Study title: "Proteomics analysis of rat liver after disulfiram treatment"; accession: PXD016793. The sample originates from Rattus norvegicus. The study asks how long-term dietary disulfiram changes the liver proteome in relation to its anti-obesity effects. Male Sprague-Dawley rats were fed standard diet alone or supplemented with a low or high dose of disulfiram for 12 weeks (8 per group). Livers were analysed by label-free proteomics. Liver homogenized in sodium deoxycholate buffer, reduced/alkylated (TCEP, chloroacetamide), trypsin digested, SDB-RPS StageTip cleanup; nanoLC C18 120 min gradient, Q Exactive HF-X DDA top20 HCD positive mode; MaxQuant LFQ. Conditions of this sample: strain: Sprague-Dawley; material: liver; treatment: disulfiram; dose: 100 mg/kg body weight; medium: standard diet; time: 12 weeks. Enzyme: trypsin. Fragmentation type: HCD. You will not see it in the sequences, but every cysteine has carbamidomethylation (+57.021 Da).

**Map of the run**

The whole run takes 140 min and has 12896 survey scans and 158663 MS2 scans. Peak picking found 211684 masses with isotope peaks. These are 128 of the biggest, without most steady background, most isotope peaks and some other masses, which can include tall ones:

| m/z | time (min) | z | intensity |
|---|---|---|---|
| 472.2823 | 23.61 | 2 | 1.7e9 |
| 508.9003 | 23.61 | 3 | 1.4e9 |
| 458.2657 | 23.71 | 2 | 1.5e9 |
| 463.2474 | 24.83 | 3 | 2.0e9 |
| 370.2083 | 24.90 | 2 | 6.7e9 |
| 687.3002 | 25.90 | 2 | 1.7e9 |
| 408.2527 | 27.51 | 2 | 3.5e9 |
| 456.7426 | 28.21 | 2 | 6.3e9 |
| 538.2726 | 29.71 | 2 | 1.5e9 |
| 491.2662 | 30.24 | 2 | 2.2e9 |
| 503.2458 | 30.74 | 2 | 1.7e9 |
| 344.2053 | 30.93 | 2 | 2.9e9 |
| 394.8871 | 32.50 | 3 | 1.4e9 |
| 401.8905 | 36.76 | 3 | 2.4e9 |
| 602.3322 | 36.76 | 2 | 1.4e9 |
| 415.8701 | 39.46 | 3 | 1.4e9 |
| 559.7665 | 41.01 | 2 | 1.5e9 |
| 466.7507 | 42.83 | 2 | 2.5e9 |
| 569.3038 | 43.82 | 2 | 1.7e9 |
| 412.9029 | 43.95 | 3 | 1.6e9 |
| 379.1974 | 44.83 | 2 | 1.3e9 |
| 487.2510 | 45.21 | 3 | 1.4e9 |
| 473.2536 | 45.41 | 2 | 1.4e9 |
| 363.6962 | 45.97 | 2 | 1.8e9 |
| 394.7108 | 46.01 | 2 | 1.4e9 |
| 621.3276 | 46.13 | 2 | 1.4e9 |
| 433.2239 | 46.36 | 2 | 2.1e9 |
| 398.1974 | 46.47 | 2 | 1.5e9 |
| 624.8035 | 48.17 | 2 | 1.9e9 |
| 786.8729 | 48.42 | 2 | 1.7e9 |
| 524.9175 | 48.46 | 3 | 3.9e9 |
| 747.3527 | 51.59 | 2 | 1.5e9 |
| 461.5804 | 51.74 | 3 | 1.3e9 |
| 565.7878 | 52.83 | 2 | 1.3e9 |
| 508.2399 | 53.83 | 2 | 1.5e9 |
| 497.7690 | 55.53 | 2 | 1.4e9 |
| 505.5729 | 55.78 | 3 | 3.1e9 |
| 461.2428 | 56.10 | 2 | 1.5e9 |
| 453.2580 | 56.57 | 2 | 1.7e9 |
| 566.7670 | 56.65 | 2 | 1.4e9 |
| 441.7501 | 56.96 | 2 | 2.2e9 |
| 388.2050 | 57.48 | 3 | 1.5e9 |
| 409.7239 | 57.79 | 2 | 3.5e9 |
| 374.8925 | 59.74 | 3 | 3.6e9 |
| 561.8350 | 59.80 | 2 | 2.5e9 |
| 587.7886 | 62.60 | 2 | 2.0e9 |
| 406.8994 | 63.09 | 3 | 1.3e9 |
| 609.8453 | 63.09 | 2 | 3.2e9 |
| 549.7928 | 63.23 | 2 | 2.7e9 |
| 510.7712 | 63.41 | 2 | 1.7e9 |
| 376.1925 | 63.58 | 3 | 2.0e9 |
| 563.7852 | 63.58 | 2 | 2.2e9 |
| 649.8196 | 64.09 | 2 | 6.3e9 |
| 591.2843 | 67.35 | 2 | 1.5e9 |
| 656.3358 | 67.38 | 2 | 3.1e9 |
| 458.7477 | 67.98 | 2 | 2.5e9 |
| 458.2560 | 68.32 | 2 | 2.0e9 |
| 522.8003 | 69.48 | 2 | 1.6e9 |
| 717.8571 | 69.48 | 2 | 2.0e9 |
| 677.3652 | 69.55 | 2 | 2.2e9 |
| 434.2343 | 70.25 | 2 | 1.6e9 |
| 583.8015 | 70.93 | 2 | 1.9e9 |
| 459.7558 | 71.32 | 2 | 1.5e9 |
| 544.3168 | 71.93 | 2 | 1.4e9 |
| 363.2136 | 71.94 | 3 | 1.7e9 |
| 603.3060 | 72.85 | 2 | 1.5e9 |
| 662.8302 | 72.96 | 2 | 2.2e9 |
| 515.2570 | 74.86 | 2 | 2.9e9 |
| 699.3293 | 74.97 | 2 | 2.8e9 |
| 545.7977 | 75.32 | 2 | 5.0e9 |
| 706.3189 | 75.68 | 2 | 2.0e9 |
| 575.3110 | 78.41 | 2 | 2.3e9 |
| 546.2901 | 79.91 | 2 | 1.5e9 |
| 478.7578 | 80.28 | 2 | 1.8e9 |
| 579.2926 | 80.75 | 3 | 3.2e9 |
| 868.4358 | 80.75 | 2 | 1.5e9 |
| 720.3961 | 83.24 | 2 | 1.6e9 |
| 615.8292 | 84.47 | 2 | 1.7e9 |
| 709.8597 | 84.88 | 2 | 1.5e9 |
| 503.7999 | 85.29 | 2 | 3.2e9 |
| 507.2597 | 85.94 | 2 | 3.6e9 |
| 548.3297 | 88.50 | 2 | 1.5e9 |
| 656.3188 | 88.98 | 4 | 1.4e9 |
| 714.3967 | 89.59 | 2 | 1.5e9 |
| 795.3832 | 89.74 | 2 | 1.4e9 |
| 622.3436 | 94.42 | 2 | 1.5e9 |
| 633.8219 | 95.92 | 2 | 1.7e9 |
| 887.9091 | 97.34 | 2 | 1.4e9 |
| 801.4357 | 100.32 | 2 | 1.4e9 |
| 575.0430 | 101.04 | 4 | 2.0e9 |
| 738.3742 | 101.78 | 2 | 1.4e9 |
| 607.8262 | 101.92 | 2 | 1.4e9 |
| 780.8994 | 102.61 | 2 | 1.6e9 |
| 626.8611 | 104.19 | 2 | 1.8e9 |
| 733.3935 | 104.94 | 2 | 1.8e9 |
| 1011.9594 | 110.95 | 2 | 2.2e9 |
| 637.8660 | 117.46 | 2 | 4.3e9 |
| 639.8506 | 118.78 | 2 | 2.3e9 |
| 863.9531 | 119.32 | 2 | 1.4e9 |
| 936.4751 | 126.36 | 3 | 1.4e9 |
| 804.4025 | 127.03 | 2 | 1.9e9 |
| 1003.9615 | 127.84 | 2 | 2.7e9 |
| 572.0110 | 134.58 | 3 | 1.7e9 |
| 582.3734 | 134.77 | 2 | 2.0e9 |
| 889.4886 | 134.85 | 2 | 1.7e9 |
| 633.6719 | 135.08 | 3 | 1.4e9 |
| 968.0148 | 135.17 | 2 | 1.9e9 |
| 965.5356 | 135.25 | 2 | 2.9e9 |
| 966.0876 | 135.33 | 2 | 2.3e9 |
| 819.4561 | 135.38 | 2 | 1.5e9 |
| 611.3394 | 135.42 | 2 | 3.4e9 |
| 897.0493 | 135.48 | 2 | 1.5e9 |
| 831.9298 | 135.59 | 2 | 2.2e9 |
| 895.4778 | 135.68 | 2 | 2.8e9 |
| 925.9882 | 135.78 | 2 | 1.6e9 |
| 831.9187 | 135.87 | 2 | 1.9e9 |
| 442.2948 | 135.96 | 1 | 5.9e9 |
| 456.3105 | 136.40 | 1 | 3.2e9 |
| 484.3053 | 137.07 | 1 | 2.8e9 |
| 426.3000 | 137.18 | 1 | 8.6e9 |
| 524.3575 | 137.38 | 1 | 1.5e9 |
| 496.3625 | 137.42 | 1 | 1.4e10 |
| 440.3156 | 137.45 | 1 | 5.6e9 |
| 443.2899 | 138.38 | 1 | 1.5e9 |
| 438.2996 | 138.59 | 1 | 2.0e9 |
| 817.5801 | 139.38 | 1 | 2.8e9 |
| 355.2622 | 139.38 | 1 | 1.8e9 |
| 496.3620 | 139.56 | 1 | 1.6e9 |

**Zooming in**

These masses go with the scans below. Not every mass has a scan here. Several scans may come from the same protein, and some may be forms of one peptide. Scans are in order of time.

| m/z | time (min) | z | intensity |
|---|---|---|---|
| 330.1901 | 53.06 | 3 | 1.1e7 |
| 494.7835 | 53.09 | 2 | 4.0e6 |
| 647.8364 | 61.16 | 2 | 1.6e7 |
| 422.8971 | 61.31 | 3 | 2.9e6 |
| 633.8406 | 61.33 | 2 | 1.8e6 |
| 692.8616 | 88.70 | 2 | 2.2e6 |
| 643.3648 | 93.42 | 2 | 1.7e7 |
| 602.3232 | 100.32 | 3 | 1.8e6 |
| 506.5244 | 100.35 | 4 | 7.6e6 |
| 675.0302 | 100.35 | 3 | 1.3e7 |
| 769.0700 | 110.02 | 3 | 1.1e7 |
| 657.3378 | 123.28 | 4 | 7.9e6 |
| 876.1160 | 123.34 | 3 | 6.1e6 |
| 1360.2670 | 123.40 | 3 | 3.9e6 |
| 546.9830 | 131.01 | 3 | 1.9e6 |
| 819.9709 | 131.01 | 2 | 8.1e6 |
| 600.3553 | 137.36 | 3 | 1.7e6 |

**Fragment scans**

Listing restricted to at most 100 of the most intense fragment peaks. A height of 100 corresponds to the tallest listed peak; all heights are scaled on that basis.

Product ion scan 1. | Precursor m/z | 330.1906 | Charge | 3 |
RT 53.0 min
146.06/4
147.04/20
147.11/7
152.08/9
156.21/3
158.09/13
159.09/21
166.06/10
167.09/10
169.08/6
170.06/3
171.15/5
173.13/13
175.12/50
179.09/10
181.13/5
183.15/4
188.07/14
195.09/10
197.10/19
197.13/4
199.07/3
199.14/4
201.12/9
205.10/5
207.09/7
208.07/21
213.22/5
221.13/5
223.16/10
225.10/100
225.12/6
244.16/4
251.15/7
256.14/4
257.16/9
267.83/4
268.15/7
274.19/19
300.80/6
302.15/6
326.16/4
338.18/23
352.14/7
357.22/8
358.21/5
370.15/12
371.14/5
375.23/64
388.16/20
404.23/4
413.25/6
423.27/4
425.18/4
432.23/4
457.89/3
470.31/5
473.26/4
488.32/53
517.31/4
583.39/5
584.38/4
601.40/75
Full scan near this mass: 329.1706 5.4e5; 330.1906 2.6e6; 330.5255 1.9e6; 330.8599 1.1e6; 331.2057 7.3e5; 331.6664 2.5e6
Best candidate: YSHLLTVR
Match probability: 99%
Protein: N-fatty-acyl-amino acid synthase/hydrolase PM20D1 (Pm20d1, A6IC31)
Interpreted peaks:
y1-NH3 158.09
int. TV-CO 173.13
y1 175.12
int. SH-CO 197.10
int. TV 201.12
int. SH-H2O 207.09
int. HL-CO 223.16
int. SH 225.10
int. HL 251.15
y2-NH3 257.16
y2 274.19
int. SHL 338.18
y3-NH3 358.21
b3-H2O 370.15
y3 375.23
b3 388.16
y7^2+ 413.25
y4-H2O 470.31
y4 488.32
y5-H2O 583.39
y5-NH3 584.38
y5 601.40

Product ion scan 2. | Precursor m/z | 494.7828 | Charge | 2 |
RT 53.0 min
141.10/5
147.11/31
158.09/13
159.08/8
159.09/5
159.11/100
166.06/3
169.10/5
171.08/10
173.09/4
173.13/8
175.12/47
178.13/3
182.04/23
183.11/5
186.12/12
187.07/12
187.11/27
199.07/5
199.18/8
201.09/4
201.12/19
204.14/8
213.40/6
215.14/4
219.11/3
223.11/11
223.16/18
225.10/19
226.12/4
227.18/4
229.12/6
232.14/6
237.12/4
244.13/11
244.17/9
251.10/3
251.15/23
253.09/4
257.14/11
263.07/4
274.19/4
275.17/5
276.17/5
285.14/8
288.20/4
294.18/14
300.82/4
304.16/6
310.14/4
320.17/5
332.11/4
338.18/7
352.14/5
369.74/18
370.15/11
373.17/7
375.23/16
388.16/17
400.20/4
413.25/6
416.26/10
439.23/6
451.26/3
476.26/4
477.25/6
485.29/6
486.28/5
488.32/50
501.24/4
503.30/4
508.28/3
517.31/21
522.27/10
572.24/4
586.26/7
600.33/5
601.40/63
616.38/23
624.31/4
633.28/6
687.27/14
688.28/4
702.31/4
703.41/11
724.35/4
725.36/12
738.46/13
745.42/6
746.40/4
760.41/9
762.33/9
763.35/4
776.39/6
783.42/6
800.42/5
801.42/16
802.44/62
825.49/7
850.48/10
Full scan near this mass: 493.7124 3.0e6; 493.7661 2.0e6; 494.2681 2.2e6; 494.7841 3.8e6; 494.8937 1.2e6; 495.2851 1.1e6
The same neutral mass as scan 1, at another charge and at about the same time. Recurring here: that scan's b3, y1, y2, y3, y4, y5 and y7^2+.
Best candidate: YSHLLTVR
Match probability: 99%
Protein: N-fatty-acyl-amino acid synthase/hydrolase PM20D1 (Pm20d1, A6IC31)
Interpreted peaks:
y1-NH3 158.09
y1 175.12
a2 223.11
b2 251.10
y2 274.19
int. SHL 338.18
y6^2+ 369.74
b3-H2O 370.15
y3 375.23
b3 388.16
y7^2+ 413.25
y4 488.32
b4 501.24
y5 601.40
y6 738.46
y7 825.49

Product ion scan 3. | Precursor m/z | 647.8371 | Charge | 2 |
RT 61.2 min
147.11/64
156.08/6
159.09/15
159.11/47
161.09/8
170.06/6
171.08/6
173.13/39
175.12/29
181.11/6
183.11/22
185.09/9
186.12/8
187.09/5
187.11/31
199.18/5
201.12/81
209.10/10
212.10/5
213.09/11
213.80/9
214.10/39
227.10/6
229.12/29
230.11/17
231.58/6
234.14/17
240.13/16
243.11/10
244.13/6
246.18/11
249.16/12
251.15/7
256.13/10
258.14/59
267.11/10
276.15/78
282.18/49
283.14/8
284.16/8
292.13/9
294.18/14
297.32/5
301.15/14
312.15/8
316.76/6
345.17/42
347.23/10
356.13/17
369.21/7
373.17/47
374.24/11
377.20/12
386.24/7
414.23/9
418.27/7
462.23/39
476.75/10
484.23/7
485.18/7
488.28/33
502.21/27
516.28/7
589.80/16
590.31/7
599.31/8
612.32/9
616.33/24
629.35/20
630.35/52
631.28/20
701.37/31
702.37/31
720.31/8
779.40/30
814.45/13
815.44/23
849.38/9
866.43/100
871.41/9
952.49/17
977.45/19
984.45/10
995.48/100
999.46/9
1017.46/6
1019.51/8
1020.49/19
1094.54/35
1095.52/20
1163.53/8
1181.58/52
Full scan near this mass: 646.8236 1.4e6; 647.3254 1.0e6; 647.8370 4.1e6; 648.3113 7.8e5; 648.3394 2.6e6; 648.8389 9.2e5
Best candidate: ISVESYQNQVK
Match probability: 99%
Protein: N-fatty-acyl-amino acid synthase/hydrolase PM20D1 (Pm20d1, A6IC31)
Interpreted peaks:
y1 147.11
a2 173.13
b2-H2O 183.11
b2 201.12
y2 246.18
b3-H2O 282.18
y3 374.24
y4 488.28
y5-NH3 599.31
y5 616.33
y6 779.40
y7 866.43
y8-H2O 977.45
y8 995.48
y9 1094.54
y10 1181.58

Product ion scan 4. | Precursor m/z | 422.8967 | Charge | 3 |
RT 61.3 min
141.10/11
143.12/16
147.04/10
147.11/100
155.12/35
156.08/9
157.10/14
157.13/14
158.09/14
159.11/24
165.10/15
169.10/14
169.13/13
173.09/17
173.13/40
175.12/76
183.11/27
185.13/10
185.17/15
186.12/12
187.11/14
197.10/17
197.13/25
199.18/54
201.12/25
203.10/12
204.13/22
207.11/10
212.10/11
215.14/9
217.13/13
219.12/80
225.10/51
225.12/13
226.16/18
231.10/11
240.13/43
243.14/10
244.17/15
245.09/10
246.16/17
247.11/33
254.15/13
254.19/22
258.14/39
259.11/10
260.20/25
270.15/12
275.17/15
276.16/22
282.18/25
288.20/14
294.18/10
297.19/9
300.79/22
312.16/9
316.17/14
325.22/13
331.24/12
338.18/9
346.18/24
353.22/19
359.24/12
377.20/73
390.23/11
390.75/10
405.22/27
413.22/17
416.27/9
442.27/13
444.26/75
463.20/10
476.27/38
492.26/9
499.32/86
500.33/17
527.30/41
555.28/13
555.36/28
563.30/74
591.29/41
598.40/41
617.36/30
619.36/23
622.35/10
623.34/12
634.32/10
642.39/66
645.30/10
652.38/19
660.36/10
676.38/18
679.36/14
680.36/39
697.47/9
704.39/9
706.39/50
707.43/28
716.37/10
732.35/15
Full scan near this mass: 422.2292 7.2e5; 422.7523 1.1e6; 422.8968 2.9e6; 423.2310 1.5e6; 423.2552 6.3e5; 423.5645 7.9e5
Best candidate: KPFAM[+15.9949]ISVTEK
Match probability: 99%
Protein: N-fatty-acyl-amino acid synthase/hydrolase PM20D1 (Pm20d1, A6IC31)
Interpreted peaks:
y1 147.11
b2 226.16
y2-H2O 258.14
y2 276.16
y3 377.20
a4 416.27
b4 444.26
y4 476.27
b5-CH4SO 527.30
y5 563.30
b5 591.29
y6 676.38
b6 704.39

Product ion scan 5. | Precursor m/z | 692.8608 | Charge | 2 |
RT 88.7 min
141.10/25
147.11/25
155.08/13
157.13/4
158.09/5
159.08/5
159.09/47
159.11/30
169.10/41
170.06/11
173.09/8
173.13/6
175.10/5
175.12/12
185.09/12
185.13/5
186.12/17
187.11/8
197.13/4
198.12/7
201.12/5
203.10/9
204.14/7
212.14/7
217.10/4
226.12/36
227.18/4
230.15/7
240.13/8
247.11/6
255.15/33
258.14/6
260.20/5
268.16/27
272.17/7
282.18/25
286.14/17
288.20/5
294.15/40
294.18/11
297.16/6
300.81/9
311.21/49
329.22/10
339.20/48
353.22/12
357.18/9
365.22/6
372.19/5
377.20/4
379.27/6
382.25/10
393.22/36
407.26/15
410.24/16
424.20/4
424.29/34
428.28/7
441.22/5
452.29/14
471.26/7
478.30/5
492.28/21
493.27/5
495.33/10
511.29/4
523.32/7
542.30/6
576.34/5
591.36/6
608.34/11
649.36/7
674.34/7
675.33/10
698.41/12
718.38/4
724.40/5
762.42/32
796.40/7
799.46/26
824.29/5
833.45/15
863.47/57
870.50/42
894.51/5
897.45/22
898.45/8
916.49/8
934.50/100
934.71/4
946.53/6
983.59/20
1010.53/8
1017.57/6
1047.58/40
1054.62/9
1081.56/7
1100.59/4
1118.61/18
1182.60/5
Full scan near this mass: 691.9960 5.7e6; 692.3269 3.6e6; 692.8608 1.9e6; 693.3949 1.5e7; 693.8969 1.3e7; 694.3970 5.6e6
Best candidate: TTTALTM[+15.9949]FNAGIK
Match probability: 90%
Protein: N-fatty-acyl-amino acid synthase/hydrolase PM20D1 (Pm20d1, A6IC31)
Interpreted peaks:
y1 147.11
a2 175.10
b2-H2O 185.09
b2 203.10
y2 260.20
b3-H2O 286.14
b4-H2O 357.18
y6 649.36
y7 796.40
y8-CH4SO 833.45
y8 897.45
y9-CH4SO 946.53
y9 1010.53
y10-CH4SO 1017.57
y10 1081.56
y11-CH4SO 1118.61
y11 1182.60
Probable co-eluting peptide: LGPALATGNVVVM[+15.9949]K (2+), giving b3 268.16, y2 294.15, b4 339.20, y3 393.22, y4 492.28, b6 523.32, y5 591.36, y7 762.42, y8 863.47, b10 894.51, y9 934.50, y10 1047.58

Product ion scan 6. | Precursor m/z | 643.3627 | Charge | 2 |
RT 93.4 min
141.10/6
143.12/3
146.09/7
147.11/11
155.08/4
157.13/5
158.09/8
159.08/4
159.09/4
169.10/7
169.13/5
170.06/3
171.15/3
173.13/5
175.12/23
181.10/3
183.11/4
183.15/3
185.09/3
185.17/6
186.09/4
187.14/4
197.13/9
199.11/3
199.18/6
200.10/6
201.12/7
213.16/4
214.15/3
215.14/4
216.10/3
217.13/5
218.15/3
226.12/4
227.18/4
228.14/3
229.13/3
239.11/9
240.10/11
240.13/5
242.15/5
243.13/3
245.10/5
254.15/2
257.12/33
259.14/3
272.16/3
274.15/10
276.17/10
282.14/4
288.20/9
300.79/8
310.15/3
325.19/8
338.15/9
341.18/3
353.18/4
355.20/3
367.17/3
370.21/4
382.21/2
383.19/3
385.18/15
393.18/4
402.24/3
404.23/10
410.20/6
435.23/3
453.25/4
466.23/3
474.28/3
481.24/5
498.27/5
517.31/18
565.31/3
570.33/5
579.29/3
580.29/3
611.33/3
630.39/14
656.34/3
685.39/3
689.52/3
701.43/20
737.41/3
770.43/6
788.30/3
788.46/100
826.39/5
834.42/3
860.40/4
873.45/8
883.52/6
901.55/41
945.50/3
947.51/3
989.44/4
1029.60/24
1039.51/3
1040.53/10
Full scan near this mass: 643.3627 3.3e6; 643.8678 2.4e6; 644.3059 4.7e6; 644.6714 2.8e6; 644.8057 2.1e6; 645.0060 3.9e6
Best candidate: GAQQISALLQTR
Match probability: 99%
Protein: N-fatty-acyl-amino acid synthase/hydrolase PM20D1 (Pm20d1, A6IC31)
Interpreted peaks:
y1-NH3 158.09
int. SA 159.08
int. IS-CO 173.13
y1 175.12
int. IS-H2O 183.11
int. LL-CO 199.18
int. AQ 200.10
int. IS 201.12
int. QI-CO 214.15
int. LL 227.18
a3 229.13
b3-H2O 239.11
b3-NH3 240.10
int. QI 242.15
b3 257.12
y2-NH3 259.14
y2 276.17
b4-H2O 367.17
int. QQI 370.21
b4 385.18
y3 404.23
b5-NH3 481.24
b5 498.27
y4 517.31
y10-H2O^2+ 570.33
y5 630.39
b7 656.34
y6 701.43
y7 788.46
y8 901.55
y9 1029.60

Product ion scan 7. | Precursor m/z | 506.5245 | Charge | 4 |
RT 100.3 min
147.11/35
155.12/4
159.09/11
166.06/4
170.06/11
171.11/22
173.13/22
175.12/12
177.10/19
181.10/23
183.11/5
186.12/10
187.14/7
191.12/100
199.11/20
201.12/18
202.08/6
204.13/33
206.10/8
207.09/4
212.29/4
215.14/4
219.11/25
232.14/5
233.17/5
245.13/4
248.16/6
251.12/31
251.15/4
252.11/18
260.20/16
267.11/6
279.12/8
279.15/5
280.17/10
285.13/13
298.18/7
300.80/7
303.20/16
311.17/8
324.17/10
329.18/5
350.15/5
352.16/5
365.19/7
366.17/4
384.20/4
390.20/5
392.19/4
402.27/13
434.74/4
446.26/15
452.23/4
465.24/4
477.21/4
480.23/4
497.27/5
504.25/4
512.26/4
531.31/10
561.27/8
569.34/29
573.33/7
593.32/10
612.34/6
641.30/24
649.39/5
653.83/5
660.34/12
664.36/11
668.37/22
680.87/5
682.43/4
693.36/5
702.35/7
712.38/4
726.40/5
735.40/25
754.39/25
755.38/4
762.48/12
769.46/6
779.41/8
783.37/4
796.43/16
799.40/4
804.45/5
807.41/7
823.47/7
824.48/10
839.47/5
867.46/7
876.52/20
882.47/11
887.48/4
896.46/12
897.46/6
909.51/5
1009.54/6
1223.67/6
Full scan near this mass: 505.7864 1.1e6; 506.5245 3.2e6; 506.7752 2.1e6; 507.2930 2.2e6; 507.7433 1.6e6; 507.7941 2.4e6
Best candidate: AFPTVFHSNLIQHEVVGK
Match probability: 99%
Protein: N-fatty-acyl-amino acid synthase/hydrolase PM20D1 (Pm20d1, A6IC31)
Interpreted peaks:
y1 147.11
y2-H2O 186.12
a2 191.12
y2 204.13
b2 219.11
int. PTV-H2O 280.17
int. PTV 298.18
y3 303.20
int. HEV 366.17
int. VFH 384.20
y7-NH3^2+ 390.20
y4 402.27
y8-H2O^2+ 446.26
int. HSNL 452.23
int. HEVV 465.24
y5 531.31
y11^2+ 612.34
y6 668.37
y12^2+ 680.87
y7-NH3 779.41
y7 796.43
y8 909.51
y11 1223.67

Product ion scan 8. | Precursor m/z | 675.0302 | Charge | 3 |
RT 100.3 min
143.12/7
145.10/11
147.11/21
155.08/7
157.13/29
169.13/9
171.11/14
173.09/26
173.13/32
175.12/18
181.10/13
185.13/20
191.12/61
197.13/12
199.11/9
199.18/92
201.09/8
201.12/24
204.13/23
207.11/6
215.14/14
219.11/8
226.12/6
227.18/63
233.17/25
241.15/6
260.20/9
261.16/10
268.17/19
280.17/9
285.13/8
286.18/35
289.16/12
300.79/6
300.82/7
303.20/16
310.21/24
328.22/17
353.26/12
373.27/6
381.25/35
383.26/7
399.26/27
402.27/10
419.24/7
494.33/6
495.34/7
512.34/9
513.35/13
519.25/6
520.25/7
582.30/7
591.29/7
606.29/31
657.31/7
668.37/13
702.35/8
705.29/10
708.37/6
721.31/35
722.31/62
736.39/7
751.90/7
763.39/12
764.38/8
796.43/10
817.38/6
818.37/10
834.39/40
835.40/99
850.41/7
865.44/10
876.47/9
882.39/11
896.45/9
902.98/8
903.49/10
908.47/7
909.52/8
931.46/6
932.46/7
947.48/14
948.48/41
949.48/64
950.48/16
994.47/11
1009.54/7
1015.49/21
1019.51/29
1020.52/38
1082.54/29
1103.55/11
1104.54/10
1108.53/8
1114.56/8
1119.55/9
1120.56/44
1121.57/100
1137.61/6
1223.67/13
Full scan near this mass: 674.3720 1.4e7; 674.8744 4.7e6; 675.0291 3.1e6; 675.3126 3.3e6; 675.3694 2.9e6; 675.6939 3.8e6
The same neutral mass as scan 7, in a different charge state and at about the same time. Shared peaks include that scan's y1, y2, y3, y4, y6, y7, y8 and y11.
Best candidate: AFPTVFHSNLIQHEVVGK
Match probability: 90%
Protein: N-fatty-acyl-amino acid synthase/hydrolase PM20D1 (Pm20d1, A6IC31)
Interpreted peaks:
y1 147.11
a2 191.12
y2 204.13
b2 219.11
y3-NH3 286.18
y3 303.20
y4 402.27
y6 668.37
y7 796.43
y8 909.52
b10 1114.56
y11 1223.67

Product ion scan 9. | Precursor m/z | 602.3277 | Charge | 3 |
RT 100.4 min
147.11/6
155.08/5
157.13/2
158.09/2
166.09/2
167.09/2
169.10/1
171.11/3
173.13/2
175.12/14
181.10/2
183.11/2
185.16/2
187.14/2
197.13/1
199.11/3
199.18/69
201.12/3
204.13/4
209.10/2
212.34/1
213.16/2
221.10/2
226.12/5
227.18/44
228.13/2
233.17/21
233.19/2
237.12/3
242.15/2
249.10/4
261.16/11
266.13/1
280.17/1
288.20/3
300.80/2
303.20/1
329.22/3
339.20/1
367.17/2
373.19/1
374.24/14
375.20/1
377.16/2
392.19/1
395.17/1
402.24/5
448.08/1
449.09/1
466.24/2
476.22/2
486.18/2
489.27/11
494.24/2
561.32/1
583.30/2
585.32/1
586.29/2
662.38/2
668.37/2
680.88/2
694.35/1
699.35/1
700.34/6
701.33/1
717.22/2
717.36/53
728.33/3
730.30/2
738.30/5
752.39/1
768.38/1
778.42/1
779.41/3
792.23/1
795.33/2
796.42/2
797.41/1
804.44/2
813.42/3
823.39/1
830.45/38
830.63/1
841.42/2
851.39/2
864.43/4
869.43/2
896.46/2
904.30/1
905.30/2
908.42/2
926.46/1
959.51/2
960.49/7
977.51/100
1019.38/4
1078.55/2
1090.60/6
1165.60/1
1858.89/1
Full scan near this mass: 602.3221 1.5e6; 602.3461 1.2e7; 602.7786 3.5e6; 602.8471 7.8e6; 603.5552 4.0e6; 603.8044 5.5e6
Compared with scan 8, the neutral mass is about 218.11 Da lighter. The two peak together, so the shorter may have broken off the longer in the ion source. Shared peaks include scan 8's y1, y2, y3, y6 and y7. Moved by the same mass: that scan's b10 to 896.46 (b8 here).
Best candidate: PTVFHSNLIQHEVVGK
Match probability: 75%
Alternative assignments: anything else (25%)
Protein: N-fatty-acyl-amino acid synthase/hydrolase PM20D1 (Pm20d1, A6IC31), if the peptide is right
Interpreted peaks:
y1 147.11
a2 171.11
b2-H2O 181.10
b2 199.11
y2 204.13
b3-H2O 280.17
y3 303.20
b7^2+ 392.19
y6 668.37
y12^2+ 680.88
y7-H2O 778.42
y7-NH3 779.41
y7 796.42
b8 896.46

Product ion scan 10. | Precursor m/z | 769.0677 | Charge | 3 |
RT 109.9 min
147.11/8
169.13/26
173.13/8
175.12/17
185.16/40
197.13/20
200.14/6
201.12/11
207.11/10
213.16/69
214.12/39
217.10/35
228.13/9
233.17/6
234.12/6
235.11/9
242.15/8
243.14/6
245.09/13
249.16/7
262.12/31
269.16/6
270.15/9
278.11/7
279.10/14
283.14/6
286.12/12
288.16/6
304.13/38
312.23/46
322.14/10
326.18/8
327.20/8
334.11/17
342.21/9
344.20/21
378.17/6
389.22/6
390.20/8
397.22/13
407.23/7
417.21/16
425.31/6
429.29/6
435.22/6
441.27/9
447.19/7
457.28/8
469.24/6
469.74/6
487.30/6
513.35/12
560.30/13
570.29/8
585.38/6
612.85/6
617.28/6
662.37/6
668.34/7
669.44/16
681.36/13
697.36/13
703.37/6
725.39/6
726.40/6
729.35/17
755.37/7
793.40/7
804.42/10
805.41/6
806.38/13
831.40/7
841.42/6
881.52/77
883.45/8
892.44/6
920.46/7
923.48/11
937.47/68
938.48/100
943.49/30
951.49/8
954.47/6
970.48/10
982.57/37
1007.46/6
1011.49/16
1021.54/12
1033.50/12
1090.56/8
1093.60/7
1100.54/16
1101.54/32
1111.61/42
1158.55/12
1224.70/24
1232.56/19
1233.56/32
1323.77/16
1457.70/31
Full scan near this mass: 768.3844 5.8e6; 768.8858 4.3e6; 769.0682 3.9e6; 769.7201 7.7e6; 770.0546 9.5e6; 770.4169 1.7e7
Best candidate: FNPVFLKPQDFSSVHGINEK as its M+2 isotope
Match probability: 90%
Protein: N-fatty-acyl-amino acid synthase/hydrolase PM20D1 (Pm20d1, A6IC31)
Interpreted peaks:
y1 147.11
a2 234.12
y4-H2O^2+ 243.14
b2-NH3 245.09
b2 262.12
y3 390.20
y5 560.30
y18^3+ 681.36
y6 697.36
y13^2+ 729.35
y14^2+ 793.40
y15-NH3^2+ 841.42
y8 883.45
b16-NH3^2+ 892.44
y16^2+ 923.48
y9 970.48
y18^2+ 1021.54
y10-NH3 1100.54
y10-NH3 isotope 1101.54
y13 1457.70

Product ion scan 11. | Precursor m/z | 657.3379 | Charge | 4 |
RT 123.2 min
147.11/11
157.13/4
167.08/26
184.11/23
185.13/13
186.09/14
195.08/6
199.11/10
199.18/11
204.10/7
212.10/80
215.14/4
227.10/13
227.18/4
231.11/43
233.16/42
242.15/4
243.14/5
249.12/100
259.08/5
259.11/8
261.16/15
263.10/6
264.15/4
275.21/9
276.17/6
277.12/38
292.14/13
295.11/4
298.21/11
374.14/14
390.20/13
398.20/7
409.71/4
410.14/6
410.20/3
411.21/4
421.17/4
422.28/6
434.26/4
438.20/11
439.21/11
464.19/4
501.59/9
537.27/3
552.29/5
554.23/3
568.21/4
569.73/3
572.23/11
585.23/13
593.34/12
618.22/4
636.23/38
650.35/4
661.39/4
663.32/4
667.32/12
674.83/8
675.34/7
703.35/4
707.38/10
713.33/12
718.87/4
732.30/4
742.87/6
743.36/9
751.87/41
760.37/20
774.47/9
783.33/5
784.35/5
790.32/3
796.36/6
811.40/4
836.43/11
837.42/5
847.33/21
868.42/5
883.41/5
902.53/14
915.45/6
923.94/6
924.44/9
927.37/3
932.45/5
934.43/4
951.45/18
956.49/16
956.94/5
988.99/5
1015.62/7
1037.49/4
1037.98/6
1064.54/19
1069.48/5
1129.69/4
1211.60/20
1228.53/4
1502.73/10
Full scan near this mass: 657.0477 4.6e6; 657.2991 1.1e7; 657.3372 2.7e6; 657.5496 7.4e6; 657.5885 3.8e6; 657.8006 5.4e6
Best candidate: FIFELIQNADTYSKPVPHQHEL
Match probability: 90%
Protein: N-fatty-acyl-amino acid synthase/hydrolase PM20D1 (Pm20d1, A6IC31)
Interpreted peaks:
a2 233.16
y2-H2O 243.14
b2 261.16
y3 398.20
b4 537.27
b5 650.35
y5 663.32
y6 760.37
y14^2+ 811.40
y15^2+ 868.42
y16-NH3^2+ 923.94
y16-NH3^2+ isotope 924.44
y16^2+ 932.45
y8 956.49
y17^2+ 988.99
Probable co-eluting peptide: LALIQLQVSSIK (2+), giving y1 147.11, b2 185.13, b3 298.21, y4 434.26, y6 661.39, y7 774.47, y8 902.53

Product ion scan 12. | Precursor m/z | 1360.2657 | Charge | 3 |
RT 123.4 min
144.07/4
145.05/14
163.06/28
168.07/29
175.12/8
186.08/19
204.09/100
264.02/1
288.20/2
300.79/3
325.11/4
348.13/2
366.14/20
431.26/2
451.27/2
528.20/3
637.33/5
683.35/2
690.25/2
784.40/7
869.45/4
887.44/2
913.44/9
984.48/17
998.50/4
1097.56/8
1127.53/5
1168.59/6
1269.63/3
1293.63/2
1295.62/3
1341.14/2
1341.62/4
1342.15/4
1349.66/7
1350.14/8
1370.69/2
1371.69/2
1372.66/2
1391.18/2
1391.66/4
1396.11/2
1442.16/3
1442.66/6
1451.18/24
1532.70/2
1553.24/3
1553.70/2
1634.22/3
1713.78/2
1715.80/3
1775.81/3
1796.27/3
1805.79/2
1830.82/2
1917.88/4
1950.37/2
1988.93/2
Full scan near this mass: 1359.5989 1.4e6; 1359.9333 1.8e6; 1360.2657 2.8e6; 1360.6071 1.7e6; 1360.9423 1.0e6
Best candidate: IPTVSFSHEESN[+1378.4757]TTALAEFGEYIR as its M+2 isotope
Match probability: 90%
Protein: N-fatty-acyl-amino acid synthase/hydrolase PM20D1 (Pm20d1, A6IC31)
Interpreted peaks:
oxonium HexNAc fragment 144.07
oxonium HexNAc-2H2O 168.07
y1 175.12
oxonium HexNAc-H2O 186.08
oxonium HexNAc 204.09
y2 288.20
oxonium HexHexNAc 366.14
y3 451.27
oxonium Hex2HexNAc 528.20
y5 637.33
y6 784.40
b8 869.45
y7 913.44
y8 984.48
b9 998.50
y9 1097.56
b10 1127.53
y10 1168.59
y11 1269.63
Y0^2+ 1349.66
y12 1370.69
y12 isotope 1371.69
Y1^2+ 1451.18

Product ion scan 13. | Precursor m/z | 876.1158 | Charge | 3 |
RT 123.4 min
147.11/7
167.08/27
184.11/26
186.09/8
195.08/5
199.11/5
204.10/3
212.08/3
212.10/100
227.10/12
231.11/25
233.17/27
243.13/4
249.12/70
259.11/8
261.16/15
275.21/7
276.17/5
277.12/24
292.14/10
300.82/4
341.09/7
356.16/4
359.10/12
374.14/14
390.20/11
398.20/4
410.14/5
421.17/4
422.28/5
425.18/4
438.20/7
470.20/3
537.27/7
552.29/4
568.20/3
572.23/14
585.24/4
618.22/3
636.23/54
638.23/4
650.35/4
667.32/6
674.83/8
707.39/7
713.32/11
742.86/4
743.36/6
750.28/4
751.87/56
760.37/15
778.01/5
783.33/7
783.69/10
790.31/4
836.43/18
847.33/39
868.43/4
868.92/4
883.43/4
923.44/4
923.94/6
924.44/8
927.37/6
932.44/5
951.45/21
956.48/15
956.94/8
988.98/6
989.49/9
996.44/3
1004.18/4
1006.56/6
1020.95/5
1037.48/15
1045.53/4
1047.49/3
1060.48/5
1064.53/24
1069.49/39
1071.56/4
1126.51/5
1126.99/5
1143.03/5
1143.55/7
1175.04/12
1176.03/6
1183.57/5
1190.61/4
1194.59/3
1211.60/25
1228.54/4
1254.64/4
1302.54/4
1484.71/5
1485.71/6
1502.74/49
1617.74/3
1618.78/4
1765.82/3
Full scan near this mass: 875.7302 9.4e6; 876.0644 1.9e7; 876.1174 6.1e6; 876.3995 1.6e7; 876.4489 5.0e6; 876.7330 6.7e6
The same neutral mass as scan 11, at another charge and at about the same time. Shared peaks include scan 11's b2, b4, b5, y3, y6, y15^2+, y16^2+ and y17^2+.
Best candidate: FIFELIQNADTYSKPVPHQHEL
Match probability: 90%
Protein: N-fatty-acyl-amino acid synthase/hydrolase PM20D1 (Pm20d1, A6IC31)
Interpreted peaks:
a2 233.17
y2-H2O 243.13
b2 261.16
y3 398.20
b4 537.27
b5 650.35
y6-NH3 743.36
y6 760.37
y15^2+ 868.43
y16-H2O^2+ 923.44
y16-NH3^2+ 923.94
y16-NH3^2+ isotope 924.44
y16^2+ 932.44
y17^2+ 988.98
y17^2+ isotope 989.49
y18^2+ 1045.53
Probable co-eluting peptide: EFPNPEM[+15.9949]FDPGHFLDENGNFKK (3+), giving y1 147.11, y2 275.21, b2 277.12, y3 422.28, y7 836.43, y8 951.45, y9 1064.53, y10 1211.60, y13 1502.74

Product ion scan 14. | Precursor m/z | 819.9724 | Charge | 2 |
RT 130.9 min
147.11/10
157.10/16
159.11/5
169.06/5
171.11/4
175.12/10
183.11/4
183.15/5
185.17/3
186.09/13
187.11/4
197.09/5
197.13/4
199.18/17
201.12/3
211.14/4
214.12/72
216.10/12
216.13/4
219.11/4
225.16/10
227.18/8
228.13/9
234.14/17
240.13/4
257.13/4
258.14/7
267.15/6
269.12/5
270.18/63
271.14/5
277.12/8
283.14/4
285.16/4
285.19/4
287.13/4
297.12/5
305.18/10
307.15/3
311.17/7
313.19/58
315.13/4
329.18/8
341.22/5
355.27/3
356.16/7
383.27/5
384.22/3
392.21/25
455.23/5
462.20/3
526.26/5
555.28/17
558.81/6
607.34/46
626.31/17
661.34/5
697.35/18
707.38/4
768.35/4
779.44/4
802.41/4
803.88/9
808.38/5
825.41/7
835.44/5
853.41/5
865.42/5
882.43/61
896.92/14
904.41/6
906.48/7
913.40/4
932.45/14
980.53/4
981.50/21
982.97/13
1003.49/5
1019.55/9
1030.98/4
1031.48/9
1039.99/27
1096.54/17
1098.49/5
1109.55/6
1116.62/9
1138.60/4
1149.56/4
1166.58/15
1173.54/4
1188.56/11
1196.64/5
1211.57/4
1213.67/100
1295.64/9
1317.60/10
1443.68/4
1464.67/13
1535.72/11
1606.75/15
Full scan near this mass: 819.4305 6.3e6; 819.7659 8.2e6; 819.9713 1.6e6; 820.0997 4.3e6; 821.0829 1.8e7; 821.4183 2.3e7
Best candidate: VNVIPPLAQATVNFR
Match probability: 99%
Protein: N-fatty-acyl-amino acid synthase/hydrolase PM20D1 (Pm20d1, A6IC31)
Interpreted peaks:
y1 175.12
b2-NH3 197.09
b2 214.12
int. AQA 271.14
a3 285.19
b3 313.19
int. LAQA 384.22
y10^2+ 558.81
y11^2+ 607.34
y6 707.38
y7 835.44
y8 906.48
y10 1116.62
y11-NH3 1196.64
y11 1213.67

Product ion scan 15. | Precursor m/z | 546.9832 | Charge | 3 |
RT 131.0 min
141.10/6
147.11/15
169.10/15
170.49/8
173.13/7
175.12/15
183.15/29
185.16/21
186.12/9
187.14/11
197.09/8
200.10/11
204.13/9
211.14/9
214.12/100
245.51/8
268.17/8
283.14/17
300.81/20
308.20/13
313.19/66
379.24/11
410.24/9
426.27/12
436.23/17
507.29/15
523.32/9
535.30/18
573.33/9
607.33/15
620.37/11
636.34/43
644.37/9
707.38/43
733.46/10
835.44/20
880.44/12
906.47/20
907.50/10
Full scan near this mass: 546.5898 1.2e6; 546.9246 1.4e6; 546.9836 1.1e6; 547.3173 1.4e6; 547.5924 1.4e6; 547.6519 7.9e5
The same neutral mass as scan 14, at another charge and at about the same time. The peaks in common include scan 14's b2, b3, y1, y6, y7, y8 and y11^2+.
Best candidate: VNVIPPLAQATVNFR
Match probability: 99%
Protein: N-fatty-acyl-amino acid synthase/hydrolase PM20D1 (Pm20d1, A6IC31)
Interpreted peaks:
y1 175.12
int. IP-CO 183.15
a2 186.12
b2-NH3 197.09
int. AQ 200.10
int. IP 211.14
b2 214.12
int. IPP 308.20
b3 313.19
int. PLAQ 410.24
b4 426.27
y3 436.23
int. PPLAQ 507.29
b5 523.32
y4 535.30
y11^2+ 607.33
b6 620.37
y5 636.34
y6 707.38
b7 733.46
y7 835.44
y8 906.47

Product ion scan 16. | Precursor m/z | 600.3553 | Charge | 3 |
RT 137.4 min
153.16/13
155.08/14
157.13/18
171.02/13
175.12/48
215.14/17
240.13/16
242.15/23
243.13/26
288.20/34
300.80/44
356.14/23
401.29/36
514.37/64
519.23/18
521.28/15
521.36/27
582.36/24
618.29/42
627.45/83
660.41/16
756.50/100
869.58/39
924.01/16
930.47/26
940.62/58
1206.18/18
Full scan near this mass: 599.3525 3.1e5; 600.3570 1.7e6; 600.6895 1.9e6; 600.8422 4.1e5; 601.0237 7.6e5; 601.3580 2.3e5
Best candidate: NSVM[+15.9949]AVLQALELLLIR
Match probability: 99%
Protein: N-fatty-acyl-amino acid synthase/hydrolase PM20D1 (Pm20d1, A6IC31)
Interpreted peaks:
y1 175.12
int. LE-CO 215.14
int. LQ 242.15
int. LE 243.13
y2 288.20
y3 401.29
y4 514.37
b5 519.23
b6 618.29
y5 627.45
y6 756.50
y7 869.58
b9 930.47
y8 940.62

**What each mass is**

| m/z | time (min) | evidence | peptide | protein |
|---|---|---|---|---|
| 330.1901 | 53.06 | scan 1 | YSHLLTVR | Pm20d1 |
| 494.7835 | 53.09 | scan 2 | YSHLLTVR | Pm20d1 |
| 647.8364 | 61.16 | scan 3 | ISVESYQNQVK | Pm20d1 |
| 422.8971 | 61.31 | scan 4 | KPFAM[+15.9949]ISVTEK | Pm20d1 |
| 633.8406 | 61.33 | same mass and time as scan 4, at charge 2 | KPFAM[+15.9949]ISVTEK | Pm20d1 |
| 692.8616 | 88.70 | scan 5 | TTTALTM[+15.9949]FNAGIK | Pm20d1 |
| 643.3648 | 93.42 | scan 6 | GAQQISALLQTR | Pm20d1 |
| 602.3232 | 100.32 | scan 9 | PTVFHSNLIQHEVVGK (uncertain) | Pm20d1, if the peptide is right |
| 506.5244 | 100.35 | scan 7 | AFPTVFHSNLIQHEVVGK | Pm20d1 |
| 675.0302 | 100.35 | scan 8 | AFPTVFHSNLIQHEVVGK | Pm20d1 |
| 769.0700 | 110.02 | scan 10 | FNPVFLKPQDFSSVHGINEK as its M+2 isotope | Pm20d1 |
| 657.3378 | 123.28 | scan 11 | FIFELIQNADTYSKPVPHQHEL | Pm20d1 |
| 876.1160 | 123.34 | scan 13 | FIFELIQNADTYSKPVPHQHEL | Pm20d1 |
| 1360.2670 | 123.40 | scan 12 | IPTVSFSHEESN[+1378.4757]TTALAEFGEYIR as its M+2 isotope | Pm20d1 |
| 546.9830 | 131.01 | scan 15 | VNVIPPLAQATVNFR | Pm20d1 |
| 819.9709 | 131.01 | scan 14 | VNVIPPLAQATVNFR | Pm20d1 |
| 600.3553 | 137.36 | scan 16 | NSVM[+15.9949]AVLQALELLLIR | Pm20d1 |

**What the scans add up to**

- Scans 1, 2, 3, 4, 5, 6, 7, 8, 10, 11, 12, 13, 14, 15 and 16: 11 peptides of N-fatty-acyl-amino acid synthase/hydrolase PM20D1 (Pm20d1, A6IC31). These scans cover residues 61-84, 86-111, 160-175, 198-209, 233-243, 337-364 and 451-503 of its 503 residues. Scan 9 may belong here too.